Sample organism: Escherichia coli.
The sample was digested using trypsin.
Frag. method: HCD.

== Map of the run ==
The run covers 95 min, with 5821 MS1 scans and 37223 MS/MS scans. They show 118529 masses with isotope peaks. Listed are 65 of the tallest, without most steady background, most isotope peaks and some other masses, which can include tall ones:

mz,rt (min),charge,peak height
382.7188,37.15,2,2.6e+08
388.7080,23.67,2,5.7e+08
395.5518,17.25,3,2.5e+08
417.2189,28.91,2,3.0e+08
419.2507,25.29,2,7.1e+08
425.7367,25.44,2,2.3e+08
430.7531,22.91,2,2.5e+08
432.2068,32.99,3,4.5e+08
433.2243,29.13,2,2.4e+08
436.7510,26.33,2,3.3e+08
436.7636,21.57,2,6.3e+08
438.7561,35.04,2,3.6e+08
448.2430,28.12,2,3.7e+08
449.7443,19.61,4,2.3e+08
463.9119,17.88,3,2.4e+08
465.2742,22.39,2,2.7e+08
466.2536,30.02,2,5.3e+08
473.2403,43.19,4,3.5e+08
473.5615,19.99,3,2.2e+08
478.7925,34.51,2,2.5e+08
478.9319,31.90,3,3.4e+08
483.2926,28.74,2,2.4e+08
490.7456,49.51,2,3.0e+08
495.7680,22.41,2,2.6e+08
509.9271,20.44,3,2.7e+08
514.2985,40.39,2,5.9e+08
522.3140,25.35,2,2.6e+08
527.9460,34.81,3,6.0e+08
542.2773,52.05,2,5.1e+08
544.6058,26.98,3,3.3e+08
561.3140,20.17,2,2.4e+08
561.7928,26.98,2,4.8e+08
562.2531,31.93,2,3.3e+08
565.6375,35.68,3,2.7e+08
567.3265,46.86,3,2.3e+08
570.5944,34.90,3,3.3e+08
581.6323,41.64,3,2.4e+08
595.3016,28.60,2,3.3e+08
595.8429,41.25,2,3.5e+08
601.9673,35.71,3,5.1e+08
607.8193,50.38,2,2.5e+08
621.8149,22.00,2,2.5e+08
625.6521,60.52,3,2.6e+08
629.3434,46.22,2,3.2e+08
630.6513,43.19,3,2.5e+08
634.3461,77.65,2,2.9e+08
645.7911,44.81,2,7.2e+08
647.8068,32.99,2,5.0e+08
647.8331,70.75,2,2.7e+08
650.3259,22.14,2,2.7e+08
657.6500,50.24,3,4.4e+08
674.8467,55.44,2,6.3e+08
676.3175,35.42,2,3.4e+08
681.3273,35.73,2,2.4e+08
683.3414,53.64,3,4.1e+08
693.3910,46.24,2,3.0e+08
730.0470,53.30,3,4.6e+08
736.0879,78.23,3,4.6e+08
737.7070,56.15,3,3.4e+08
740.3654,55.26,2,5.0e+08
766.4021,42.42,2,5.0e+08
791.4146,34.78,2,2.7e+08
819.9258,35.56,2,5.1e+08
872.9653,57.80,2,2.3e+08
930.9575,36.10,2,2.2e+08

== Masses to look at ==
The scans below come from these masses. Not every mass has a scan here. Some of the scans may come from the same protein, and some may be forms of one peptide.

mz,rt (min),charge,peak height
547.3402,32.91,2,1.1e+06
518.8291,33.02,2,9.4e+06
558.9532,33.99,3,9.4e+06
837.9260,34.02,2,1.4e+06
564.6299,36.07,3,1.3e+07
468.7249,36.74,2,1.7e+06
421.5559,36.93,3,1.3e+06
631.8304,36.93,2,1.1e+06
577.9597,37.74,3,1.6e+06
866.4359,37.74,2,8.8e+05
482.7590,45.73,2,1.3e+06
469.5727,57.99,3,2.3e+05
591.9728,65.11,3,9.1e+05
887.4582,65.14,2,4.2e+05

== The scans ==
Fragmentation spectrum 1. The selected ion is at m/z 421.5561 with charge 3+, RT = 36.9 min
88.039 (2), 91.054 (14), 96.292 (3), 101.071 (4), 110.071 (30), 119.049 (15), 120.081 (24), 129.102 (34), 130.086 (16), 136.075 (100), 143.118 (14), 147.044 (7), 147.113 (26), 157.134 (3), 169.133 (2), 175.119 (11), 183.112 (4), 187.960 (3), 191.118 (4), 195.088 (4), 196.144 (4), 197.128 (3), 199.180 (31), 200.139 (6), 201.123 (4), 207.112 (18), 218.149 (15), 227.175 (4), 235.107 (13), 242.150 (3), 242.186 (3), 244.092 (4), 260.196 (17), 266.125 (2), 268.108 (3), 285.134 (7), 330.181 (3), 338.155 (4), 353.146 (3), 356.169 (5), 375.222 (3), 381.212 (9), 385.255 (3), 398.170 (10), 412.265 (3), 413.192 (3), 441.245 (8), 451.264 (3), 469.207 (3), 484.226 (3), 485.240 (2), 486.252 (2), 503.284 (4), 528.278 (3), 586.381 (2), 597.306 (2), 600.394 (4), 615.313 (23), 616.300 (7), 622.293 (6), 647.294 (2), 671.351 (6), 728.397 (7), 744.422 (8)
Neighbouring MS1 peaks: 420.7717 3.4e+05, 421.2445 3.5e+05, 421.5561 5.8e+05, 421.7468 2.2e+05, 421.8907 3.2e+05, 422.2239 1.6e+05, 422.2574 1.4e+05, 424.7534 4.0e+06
ID: YAFHGALQDLK
Assignment confidence: firm
Source protein: Cell division protein FtsX (ftsX, P0AC30)
Fragment assignments: {"Imm-D": 88.039, "Imm-Q": 101.071, "Imm-H": 110.071, "Imm-F": 120.081, "y1-18": 129.102, "y1-17": 130.086, "Imm-Y": 136.075, "y1": 147.113, "int. HG": 195.088, "a2": 207.112, "b2": 235.107, "int. LQ": 242.150, "y2-18": 242.186, "int. QD": 244.092, "y2": 260.196, "int. HGA": 266.125, "int. FH": 285.134, "int. AFH": 356.169, "y3": 375.222, "int. AFHG": 413.192, "y8(2+)": 441.245, "y4-17": 486.252, "y4": 503.284, "b6": 647.294, "y7": 744.422}

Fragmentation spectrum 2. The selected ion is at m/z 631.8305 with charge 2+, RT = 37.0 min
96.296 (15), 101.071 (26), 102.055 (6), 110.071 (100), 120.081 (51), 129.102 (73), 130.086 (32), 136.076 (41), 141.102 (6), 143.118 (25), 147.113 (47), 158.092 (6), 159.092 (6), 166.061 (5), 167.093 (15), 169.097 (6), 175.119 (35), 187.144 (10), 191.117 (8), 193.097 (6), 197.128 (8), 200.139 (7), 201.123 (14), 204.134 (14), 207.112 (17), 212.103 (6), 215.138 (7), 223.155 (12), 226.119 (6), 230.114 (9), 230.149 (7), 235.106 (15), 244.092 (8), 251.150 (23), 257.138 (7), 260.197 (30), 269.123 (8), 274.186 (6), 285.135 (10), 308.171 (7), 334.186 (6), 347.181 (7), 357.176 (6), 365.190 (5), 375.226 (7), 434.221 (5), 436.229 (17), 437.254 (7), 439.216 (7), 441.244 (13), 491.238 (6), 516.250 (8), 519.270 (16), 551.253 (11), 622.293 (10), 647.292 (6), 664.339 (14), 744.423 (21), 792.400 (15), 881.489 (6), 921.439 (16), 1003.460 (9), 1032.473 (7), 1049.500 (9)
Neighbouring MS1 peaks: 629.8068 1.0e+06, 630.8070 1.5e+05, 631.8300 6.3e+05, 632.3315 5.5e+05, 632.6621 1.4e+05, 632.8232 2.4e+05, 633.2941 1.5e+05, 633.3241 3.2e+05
Same neutral mass as scan 1, in a different charge state and at about the same time. The peaks in common include that scan's b2, b6, y1, y2, y3, y7 and y8(2+).
ID: YAFHGALQDLK
Assignment confidence: firm
Source protein: Cell division protein FtsX (ftsX, P0AC30)
Fragment assignments: {"Imm-Q": 101.071, "Imm-H": 110.071, "Imm-F": 120.081, "y1-18": 129.102, "y1-17": 130.086, "Imm-Y": 136.076, "y1": 147.113, "a2": 207.112, "b2": 235.106, "int. QD": 244.092, "int. FH-28": 257.138, "y2": 260.197, "int. FH": 285.135, "int. LQD": 357.176, "y3": 375.226, "y8(2+)": 441.244, "b6": 647.292, "y7": 744.423, "y8": 881.489, "b9": 1003.460}
Further peaks fit a co-eluting peptide: LTQEQLDNFR [z=2] - y1 175.119, b2 215.138, y3 436.229, y4 551.253, y5 664.339, y6 792.400, y7 921.439, y8 1049.500

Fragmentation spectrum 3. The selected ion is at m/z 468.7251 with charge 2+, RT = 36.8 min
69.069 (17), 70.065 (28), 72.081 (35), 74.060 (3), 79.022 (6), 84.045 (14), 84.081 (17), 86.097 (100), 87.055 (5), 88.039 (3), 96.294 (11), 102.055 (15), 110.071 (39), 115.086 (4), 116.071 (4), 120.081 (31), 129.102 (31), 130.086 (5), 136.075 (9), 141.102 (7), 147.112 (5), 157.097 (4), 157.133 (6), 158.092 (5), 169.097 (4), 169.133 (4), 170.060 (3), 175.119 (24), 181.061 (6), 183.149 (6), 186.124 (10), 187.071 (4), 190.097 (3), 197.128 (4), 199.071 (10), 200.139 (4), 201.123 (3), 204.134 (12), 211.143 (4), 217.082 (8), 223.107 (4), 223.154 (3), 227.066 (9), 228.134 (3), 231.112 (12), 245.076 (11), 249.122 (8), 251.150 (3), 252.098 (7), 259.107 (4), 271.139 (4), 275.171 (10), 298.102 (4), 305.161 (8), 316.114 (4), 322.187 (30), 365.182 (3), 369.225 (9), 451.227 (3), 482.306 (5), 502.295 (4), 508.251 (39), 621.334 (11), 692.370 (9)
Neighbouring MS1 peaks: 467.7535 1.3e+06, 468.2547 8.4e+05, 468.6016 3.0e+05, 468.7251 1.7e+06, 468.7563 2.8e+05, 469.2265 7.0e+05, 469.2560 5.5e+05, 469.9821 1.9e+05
ID: EDALGEFR
Assignment confidence: firm
Source protein: Cell division protein FtsX (ftsX, P0AC30)
Fragment assignments: {"Imm-E-18": 84.045, "Imm-L/I": 86.097, "Imm-D": 88.039, "a1": 102.055, "Imm-F": 120.081, "y1-17": 158.092, "y1": 175.119, "int. DA": 187.071, "a2": 217.082, "b2-18": 227.066, "b2": 245.076, "b3-18": 298.102, "y2-17": 305.161, "b3": 316.114, "y2": 322.187, "y3": 451.227, "y4": 508.251, "y5": 621.334, "y6": 692.370}

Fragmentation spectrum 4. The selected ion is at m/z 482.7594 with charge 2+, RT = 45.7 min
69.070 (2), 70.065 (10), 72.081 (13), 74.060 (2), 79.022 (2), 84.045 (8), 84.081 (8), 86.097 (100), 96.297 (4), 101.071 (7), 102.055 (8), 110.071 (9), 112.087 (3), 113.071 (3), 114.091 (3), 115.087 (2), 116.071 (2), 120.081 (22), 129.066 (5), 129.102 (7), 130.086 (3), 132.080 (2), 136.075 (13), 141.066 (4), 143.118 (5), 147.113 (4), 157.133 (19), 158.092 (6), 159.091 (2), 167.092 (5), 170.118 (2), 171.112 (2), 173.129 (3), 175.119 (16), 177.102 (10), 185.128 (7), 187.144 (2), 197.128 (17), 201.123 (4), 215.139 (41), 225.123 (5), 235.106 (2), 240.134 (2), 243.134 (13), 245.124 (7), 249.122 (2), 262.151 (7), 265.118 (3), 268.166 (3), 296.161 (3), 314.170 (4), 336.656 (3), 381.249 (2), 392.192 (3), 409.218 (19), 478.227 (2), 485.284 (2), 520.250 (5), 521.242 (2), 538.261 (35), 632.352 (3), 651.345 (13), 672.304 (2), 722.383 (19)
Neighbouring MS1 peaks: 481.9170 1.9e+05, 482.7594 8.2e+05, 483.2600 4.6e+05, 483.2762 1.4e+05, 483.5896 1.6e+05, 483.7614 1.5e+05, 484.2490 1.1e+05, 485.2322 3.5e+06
ID: ELAIEFSR
Assignment confidence: firm
Source protein: Fructose-1,6-bisphosphatase 1 class 2 (glpX, P0A9C9)
Fragment assignments: {"Imm-E-18": 84.045, "Imm-L/I": 86.097, "a1": 102.055, "Imm-R-17": 112.087, "Imm-F": 120.081, "int. LA-28": 157.133, "y1-17": 158.092, "y1": 175.119, "int. LA": 185.128, "a2": 215.139, "b2-18": 225.123, "int. FS": 235.106, "b2": 243.134, "y2-17": 245.124, "y2": 262.151, "b3-18": 296.161, "b3": 314.170, "y3-17": 392.192, "y3": 409.218, "y4-18": 520.250, "y4": 538.261, "y5": 651.345, "y6": 722.383}

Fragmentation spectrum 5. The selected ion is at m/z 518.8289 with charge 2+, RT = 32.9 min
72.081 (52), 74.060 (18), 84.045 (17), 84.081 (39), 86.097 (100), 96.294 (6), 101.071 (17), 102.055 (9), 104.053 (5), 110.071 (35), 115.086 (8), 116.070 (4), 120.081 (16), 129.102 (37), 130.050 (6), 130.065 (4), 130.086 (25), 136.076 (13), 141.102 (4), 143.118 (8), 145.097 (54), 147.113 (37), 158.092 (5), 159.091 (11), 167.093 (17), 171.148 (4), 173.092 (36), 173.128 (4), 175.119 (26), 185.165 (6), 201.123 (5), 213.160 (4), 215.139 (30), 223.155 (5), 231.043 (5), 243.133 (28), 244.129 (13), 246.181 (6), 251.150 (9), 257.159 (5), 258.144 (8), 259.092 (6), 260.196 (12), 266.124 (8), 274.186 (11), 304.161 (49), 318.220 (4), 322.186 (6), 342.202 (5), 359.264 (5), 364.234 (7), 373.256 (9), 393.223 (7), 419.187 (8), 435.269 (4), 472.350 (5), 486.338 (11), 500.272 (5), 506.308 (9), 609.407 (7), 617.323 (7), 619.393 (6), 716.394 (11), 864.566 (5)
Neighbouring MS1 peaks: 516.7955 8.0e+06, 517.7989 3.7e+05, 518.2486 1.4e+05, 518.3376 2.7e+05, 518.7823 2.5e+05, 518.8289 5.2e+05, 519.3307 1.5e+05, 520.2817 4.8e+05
ID: TAAALHILVK
Assignment confidence: firm
Source protein: Peptidyl-prolyl cis-trans isomerase C (ppiC, P0A9L7)
Fragment assignments: {"Imm-V": 72.081, "a1": 74.060, "Imm-K-17": 84.081, "Imm-L/I": 86.097, "Imm-H": 110.071, "y1-18": 129.102, "y1-17": 130.086, "a2": 145.097, "y1": 147.113, "b2": 173.092, "int. LV-28": 185.165, "int. LV": 213.160, "int. LH-28": 223.155, "b3": 244.129, "y2": 246.181, "int. LH": 251.150, "int. ALH": 322.186, "y3": 359.264, "int. LHI": 364.234, "int. AALH": 393.223, "int. ALHI": 435.269, "y4": 472.350, "y5": 609.407, "y8": 864.566}

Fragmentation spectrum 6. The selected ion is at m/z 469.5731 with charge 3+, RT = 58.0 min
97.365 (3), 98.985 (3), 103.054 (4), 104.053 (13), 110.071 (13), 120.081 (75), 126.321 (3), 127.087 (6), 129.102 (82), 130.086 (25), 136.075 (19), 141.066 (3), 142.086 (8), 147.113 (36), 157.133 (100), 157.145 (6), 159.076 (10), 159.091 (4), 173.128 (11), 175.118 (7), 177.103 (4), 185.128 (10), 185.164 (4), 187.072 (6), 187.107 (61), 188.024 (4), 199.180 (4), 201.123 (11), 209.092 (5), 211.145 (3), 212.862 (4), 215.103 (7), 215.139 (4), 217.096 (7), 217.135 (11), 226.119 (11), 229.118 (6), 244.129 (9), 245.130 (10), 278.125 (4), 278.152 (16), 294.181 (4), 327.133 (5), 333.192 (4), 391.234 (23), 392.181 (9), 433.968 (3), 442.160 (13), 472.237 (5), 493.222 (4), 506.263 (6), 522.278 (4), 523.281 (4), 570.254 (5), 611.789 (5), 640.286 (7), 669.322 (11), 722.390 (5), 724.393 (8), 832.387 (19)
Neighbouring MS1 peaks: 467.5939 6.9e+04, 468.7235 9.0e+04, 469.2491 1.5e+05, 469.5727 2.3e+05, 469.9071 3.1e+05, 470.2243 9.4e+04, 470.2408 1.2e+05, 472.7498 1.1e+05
ID: AIFDKYYDLMK
Assignment confidence: firm
Source protein: 2-hydroxy-3-oxopropionate reductase (garR, P0ABQ2)
Fragment assignments: {"Imm-M": 104.053, "Imm-F": 120.081, "y1-18": 129.102, "y1-17": 130.086, "Imm-Y": 136.075, "y1": 147.113, "a2": 157.133, "b2": 185.128, "int. DL-28": 201.123, "int. LM-28": 217.135, "int. DL": 229.118, "int. DK": 244.129, "int. LM": 245.130, "y2": 278.152, "int. YY": 327.133, "y3": 391.234, "int. YDL": 392.181, "int. YYD": 442.160, "y7-17(2+)": 472.237, "y4": 506.263, "int. DKYY": 570.254, "y9(2+)": 611.789, "y5": 669.322, "y6": 832.387}

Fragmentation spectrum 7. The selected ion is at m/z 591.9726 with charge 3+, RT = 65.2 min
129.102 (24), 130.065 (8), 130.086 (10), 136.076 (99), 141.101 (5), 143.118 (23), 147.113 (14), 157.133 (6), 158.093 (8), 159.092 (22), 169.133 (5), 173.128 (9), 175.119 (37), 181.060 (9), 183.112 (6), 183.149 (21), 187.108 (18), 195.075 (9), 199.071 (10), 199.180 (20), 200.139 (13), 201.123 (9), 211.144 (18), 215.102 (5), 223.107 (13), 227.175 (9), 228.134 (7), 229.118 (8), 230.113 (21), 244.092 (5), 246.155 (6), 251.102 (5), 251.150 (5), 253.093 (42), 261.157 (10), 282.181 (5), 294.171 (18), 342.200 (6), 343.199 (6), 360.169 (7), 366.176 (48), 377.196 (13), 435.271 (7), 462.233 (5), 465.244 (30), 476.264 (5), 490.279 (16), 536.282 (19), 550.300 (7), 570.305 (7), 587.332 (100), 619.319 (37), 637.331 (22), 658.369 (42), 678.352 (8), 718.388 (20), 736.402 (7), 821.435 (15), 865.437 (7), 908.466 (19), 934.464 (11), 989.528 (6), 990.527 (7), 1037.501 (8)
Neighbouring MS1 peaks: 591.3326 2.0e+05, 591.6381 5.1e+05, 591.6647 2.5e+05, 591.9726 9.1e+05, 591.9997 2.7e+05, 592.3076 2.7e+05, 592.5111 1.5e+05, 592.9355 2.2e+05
ID: DHLVATVESYAPLMAR as its M+1 isotope
Assignment confidence: firm
Source protein: D-2-hydroxyglutarate dehydrogenase (ydiJ, P77748)
Fragment assignments: {"Imm-Y": 136.076, "y1-17": 158.093, "int. TV-28": 173.128, "y1": 175.119, "int. TV-18": 183.112, "int. PL-28": 183.149, "int. TV": 201.123, "int. PL": 211.144, "int. SY-28": 223.107, "int. VE": 229.118, "y2": 246.155, "int. SY": 251.102, "int. HL": 251.150, "b2": 253.093, "int. APL": 282.181, "y5(2+)": 294.171, "y3-17": 360.169, "b3": 366.176, "y3": 377.196, "b4": 465.244, "y4": 490.279, "b5": 536.282, "y5-17": 570.305, "y5": 587.332, "y11(2+)": 619.319, "b6": 637.331, "y6": 658.369, "b7-18": 718.388, "b7": 736.402, "y7": 821.435, "b8": 865.437, "y8": 908.466, "b9-18": 934.464, "y9": 1037.501}

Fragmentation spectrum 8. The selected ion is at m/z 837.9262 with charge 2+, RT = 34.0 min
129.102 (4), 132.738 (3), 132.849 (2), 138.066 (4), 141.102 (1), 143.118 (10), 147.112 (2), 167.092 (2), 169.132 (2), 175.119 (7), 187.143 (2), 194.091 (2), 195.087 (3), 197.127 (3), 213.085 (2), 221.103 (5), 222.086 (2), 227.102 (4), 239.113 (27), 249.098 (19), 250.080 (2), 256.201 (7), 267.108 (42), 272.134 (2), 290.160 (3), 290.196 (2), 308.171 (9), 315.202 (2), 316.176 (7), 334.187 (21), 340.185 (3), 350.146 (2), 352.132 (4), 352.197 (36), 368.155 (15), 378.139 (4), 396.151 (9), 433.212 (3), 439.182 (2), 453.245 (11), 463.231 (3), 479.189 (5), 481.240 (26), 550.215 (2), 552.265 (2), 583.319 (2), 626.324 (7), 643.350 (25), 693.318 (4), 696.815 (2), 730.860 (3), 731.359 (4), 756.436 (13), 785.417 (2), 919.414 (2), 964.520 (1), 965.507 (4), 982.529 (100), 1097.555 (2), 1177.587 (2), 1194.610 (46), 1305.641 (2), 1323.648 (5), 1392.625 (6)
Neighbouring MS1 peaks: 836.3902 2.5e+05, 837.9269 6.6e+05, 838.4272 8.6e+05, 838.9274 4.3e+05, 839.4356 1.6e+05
ID: ITHEPDPEIPLGSNR
Assignment confidence: firm
Source protein: Inner membrane protein YagU (yagU, P0AAA2)
Fragment assignments: {"y1": 175.119, "a2": 187.143, "b2-18": 197.127, "int. PD": 213.085, "int. TH-18": 221.103, "int. EP": 227.102, "int. TH": 239.113, "int. HE-18": 249.098, "int. HE": 267.108, "y2-17": 272.134, "b3-18": 334.187, "int. PEI": 340.185, "int. THE-18": 350.146, "b3": 352.197, "int. THE": 368.155, "y4": 433.212, "int. EPDP": 439.182, "a4": 453.245, "b4-18": 463.231, "int. HEPD": 479.189, "b4": 481.240, "int. PDPEI": 552.265, "y6-17": 626.324, "y6": 643.350, "b6": 693.318, "y13(2+)": 730.860, "y13(2+) 13C": 731.359, "y7": 756.436, "b8": 919.414, "y9-18": 964.520, "y9-17": 965.507, "y9": 982.529, "y10": 1097.555, "y11-17": 1177.587, "y11": 1194.610, "y12-18": 1305.641, "y12": 1323.648}

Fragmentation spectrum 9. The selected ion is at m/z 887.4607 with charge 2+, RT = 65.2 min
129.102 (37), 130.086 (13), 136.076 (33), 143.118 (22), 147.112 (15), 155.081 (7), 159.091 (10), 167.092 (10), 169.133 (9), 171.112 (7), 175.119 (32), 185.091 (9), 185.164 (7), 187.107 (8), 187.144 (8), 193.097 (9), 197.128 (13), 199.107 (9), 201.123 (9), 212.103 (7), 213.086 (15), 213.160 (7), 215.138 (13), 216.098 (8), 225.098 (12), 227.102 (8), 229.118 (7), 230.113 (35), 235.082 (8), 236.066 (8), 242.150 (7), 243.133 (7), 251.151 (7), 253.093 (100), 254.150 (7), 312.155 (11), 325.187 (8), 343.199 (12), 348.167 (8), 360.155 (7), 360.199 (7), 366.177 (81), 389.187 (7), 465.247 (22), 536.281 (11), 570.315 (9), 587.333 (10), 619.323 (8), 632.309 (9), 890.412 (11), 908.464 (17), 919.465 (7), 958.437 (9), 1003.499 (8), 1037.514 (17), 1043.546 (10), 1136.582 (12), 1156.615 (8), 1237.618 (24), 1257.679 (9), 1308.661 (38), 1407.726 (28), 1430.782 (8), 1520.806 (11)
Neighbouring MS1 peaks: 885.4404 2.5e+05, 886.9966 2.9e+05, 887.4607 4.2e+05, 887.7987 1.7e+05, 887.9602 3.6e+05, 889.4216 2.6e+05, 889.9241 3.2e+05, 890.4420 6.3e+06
ID: DHLVATVESYAPLMAR as its M+1 isotope
Assignment confidence: good
Source protein: D-2-hydroxyglutarate dehydrogenase (ydiJ, P77748)
Fragment assignments: {"Imm-Y": 136.076, "int. VA-28": 143.118, "int. VA": 171.112, "y1": 175.119, "int. LV-28": 185.164, "int. TV": 201.123, "int. LV": 213.160, "a2": 225.098, "int. VE": 229.118, "b2-18": 235.082, "int. HL": 251.151, "b2": 253.093, "b3-18": 348.167, "b3": 366.177, "b4": 465.247, "b5": 536.281, "y5": 587.333, "y11(2+)": 619.323, "y8": 908.464, "y9": 1037.514, "y10": 1136.582, "y11": 1237.618, "y12": 1308.661, "y13": 1407.726, "y14": 1520.806}

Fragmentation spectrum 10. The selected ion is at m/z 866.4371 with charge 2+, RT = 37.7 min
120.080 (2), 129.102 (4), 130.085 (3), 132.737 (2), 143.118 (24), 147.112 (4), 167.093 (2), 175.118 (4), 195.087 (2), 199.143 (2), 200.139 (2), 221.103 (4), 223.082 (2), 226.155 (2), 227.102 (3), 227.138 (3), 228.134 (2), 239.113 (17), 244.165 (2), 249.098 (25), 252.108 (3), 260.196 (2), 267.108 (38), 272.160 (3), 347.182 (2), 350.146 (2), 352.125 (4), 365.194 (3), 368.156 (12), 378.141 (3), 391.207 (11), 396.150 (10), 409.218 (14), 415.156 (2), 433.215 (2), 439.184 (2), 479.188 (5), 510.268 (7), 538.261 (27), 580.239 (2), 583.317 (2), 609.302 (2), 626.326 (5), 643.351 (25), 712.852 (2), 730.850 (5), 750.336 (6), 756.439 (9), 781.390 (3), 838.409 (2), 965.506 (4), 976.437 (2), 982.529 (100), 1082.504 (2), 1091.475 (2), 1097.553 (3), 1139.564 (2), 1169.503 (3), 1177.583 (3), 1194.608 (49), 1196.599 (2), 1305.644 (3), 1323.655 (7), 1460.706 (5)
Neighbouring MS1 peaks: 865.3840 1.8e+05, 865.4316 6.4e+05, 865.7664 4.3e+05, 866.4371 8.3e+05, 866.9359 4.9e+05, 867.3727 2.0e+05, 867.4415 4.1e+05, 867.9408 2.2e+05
Against scan 8, the neutral mass is about 57.02 Da heavier. Recurring here: scan 8's y4, y6, y7, y9, y10, y11, y12 and y13(2+). Shifted by that mass: that scan's b3 to 409.218, b4 to 538.261, b6 to 750.336, b8 to 976.437.
ID: [Carbamidomethyl]-ITHEPDPEIPLGSNR
Assignment confidence: fair
Source protein: Inner membrane protein YagU (yagU, P0AAA2), if the peptide is right
Fragment assignments: {"a1": 143.118, "y1": 175.118, "int. TH-18": 221.103, "int. EP": 227.102, "int. TH": 239.113, "a2": 244.165, "int. HE-18": 249.098, "int. HE": 267.108, "b2": 272.160, "int. THE-18": 350.146, "int. THE": 368.156, "b3-18": 391.207, "b3": 409.218, "y4": 433.215, "int. EPDP": 439.184, "int. HEPD": 479.188, "a4": 510.268, "b4": 538.261, "y6-17": 626.326, "y6": 643.351, "y13(2+)": 730.850, "b6": 750.336, "y7": 756.439, "y14(2+)": 781.390, "y9-17": 965.506, "b8": 976.437, "y9": 982.529, "y10": 1097.553, "y11-17": 1177.583, "y11": 1194.608, "y12-18": 1305.644, "y12": 1323.655, "y13": 1460.706}

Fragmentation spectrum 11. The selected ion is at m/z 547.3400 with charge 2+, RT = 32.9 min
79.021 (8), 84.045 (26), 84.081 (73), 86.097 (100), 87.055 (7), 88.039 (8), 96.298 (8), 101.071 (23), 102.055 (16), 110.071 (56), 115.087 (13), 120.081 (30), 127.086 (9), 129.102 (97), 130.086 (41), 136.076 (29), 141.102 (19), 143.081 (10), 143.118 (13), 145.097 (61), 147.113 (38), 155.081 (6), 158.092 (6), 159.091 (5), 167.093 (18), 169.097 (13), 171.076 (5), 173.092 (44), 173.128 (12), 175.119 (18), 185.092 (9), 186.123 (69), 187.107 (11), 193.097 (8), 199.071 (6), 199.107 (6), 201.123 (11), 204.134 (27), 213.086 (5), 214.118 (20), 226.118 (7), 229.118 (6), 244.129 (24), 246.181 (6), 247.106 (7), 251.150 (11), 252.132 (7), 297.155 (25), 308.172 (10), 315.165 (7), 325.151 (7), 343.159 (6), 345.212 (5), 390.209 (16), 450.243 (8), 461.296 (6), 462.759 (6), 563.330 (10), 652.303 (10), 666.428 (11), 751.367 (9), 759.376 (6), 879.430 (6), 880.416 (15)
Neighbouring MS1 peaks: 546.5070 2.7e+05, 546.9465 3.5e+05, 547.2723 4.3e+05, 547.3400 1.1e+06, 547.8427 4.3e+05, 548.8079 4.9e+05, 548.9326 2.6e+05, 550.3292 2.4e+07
Compared with scan 5, the neutral mass is about 57.02 Da heavier. Shared peaks include that scan's b2, b3, y1 and y2. Shifted by that mass: that scan's y5 to 666.428.
ID: TAAALH[Carbamidomethyl]ILVK
Assignment confidence: fair
Source protein: Peptidyl-prolyl cis-trans isomerase C (ppiC, P0A9L7), if the peptide is right
Fragment assignments: {"Imm-K-17": 84.081, "Imm-L/I": 86.097, "Imm-H": 110.071, "y1-18": 129.102, "y1-17": 130.086, "a2": 145.097, "y1": 147.113, "b2-18": 155.081, "b2": 173.092, "int. AAA": 214.118, "b3-18": 226.118, "b3": 244.129, "y2": 246.181, "b4-18": 297.155, "b4": 315.165, "int. AALH[Carbamidomethyl]": 450.243, "y8(2+)": 461.296, "y5": 666.428}

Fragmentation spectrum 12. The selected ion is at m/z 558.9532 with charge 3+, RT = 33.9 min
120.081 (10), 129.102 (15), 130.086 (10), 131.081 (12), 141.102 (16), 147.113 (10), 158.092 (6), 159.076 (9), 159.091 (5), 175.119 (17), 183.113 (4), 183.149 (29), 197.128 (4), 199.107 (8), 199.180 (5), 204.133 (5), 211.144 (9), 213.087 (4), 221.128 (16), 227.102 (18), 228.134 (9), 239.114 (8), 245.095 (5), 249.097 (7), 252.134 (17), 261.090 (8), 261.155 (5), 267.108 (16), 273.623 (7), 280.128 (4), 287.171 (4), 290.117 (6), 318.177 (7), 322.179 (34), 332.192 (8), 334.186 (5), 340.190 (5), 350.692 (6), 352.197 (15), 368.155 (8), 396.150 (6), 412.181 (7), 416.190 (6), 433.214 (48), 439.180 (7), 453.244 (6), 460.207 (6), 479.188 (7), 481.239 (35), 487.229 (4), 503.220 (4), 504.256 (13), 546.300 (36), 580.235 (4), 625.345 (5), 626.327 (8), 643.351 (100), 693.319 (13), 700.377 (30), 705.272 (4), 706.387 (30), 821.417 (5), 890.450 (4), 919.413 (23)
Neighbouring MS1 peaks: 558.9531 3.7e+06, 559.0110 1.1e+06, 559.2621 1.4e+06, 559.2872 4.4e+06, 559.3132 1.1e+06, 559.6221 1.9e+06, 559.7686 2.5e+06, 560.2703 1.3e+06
The same neutral mass as scan 8, in a different charge state and at about the same time. The peaks in common include that scan's b3, b4, b6, b8, y1, y4 and y6.
ID: ITHEPDPEIPLGSNR
Assignment confidence: firm
Source protein: Inner membrane protein YagU (yagU, P0AAA2)
Fragment assignments: {"y1-17": 158.092, "y1": 175.119, "int. IP-28": 183.149, "b2-18": 197.128, "int. EP-28": 199.107, "int. IP": 211.144, "int. PD": 213.087, "int. EP": 227.102, "int. TH": 239.114, "int. HE-18": 249.097, "int. HE": 267.108, "y6(2+)": 322.179, "b3-18": 334.186, "b3": 352.197, "int. THE": 368.155, "y4-17": 416.190, "y4": 433.214, "int. EPDP": 439.180, "a4": 453.244, "b8(2+)": 460.207, "int. HEPD": 479.188, "b4": 481.239, "y5": 546.300, "y6-18": 625.345, "y6-17": 626.327, "y6": 643.351, "b6": 693.319, "b8": 919.413}

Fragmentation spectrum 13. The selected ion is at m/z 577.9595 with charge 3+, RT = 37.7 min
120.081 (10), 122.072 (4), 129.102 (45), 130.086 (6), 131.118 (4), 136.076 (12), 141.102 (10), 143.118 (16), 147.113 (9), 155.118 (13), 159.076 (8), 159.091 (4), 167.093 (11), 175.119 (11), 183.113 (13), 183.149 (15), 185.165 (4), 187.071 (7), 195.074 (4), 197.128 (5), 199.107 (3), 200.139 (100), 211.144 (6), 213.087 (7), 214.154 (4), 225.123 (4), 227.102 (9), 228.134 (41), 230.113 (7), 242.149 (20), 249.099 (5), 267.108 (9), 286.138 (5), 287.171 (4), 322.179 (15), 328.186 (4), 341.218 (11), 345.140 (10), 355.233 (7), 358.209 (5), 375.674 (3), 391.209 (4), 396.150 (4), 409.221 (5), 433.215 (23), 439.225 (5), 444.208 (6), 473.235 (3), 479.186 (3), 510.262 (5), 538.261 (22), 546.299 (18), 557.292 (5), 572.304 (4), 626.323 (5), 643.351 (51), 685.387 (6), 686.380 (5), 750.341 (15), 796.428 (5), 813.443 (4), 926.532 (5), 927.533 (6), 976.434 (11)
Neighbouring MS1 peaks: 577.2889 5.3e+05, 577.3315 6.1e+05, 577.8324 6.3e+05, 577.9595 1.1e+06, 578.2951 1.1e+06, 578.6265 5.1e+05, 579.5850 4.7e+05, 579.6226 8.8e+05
Against scan 8, this peptide measures about 57.02 Da heavier. The peaks in common include that scan's y1, y4 and y6. Shifted by that mass: scan 8's b3 to 409.221, b4 to 538.261, b6 to 750.341, b8 to 976.434.
ID: ITH[Carbamidomethyl]EPDPEIPLGSNR
Assignment confidence: tentative
Not ruled out: [Carbamidomethyl]-ITHEPDPEIPLGSNR, speculative
Source protein: Inner membrane protein YagU (yagU, P0AAA2), if the peptide is right
Fragment assignments (first sequence): {"y1": 175.119, "b2-18": 197.128, "y6(2+)": 322.179, "b6(2+)": 375.674, "b3-18": 391.209, "b3": 409.221, "y4": 433.215, "b4": 538.261, "y5": 546.299, "y6-17": 626.323, "y6": 643.351, "b6": 750.341, "b8": 976.434}

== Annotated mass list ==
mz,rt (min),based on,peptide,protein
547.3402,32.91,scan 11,TAAALH[Carbamidomethyl]ILVK (uncertain),"ppiC, if the peptide is right"
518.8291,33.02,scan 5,TAAALHILVK,ppiC
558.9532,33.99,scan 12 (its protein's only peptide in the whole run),ITHEPDPEIPLGSNR,yagU (rests on one peptide)
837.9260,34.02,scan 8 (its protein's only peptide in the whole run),ITHEPDPEIPLGSNR,yagU (rests on one peptide)
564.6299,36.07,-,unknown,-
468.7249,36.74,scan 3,EDALGEFR,ftsX
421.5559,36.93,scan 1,YAFHGALQDLK,ftsX
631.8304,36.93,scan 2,YAFHGALQDLK,ftsX
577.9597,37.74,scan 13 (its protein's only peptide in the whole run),ITH[Carbamidomethyl]EPDPEIPLGSNR (uncertain),"yagU, if the peptide is right (rests on one peptide)"
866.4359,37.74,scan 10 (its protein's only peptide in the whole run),[Carbamidomethyl]-ITHEPDPEIPLGSNR (uncertain),"yagU, if the peptide is right (rests on one peptide)"
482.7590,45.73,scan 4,ELAIEFSR,glpX
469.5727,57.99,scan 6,AIFDKYYDLMK,garR
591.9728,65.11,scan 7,DHLVATVESYAPLMAR as its M+1 isotope,ydiJ
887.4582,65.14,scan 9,DHLVATVESYAPLMAR as its M+1 isotope,ydiJ

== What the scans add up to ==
- Scans 1, 2 and 3: 2 peptides of Cell division protein FtsX (ftsX, P0AC30). These scans cover residues 58-68 and 146-153 of its 352 residues.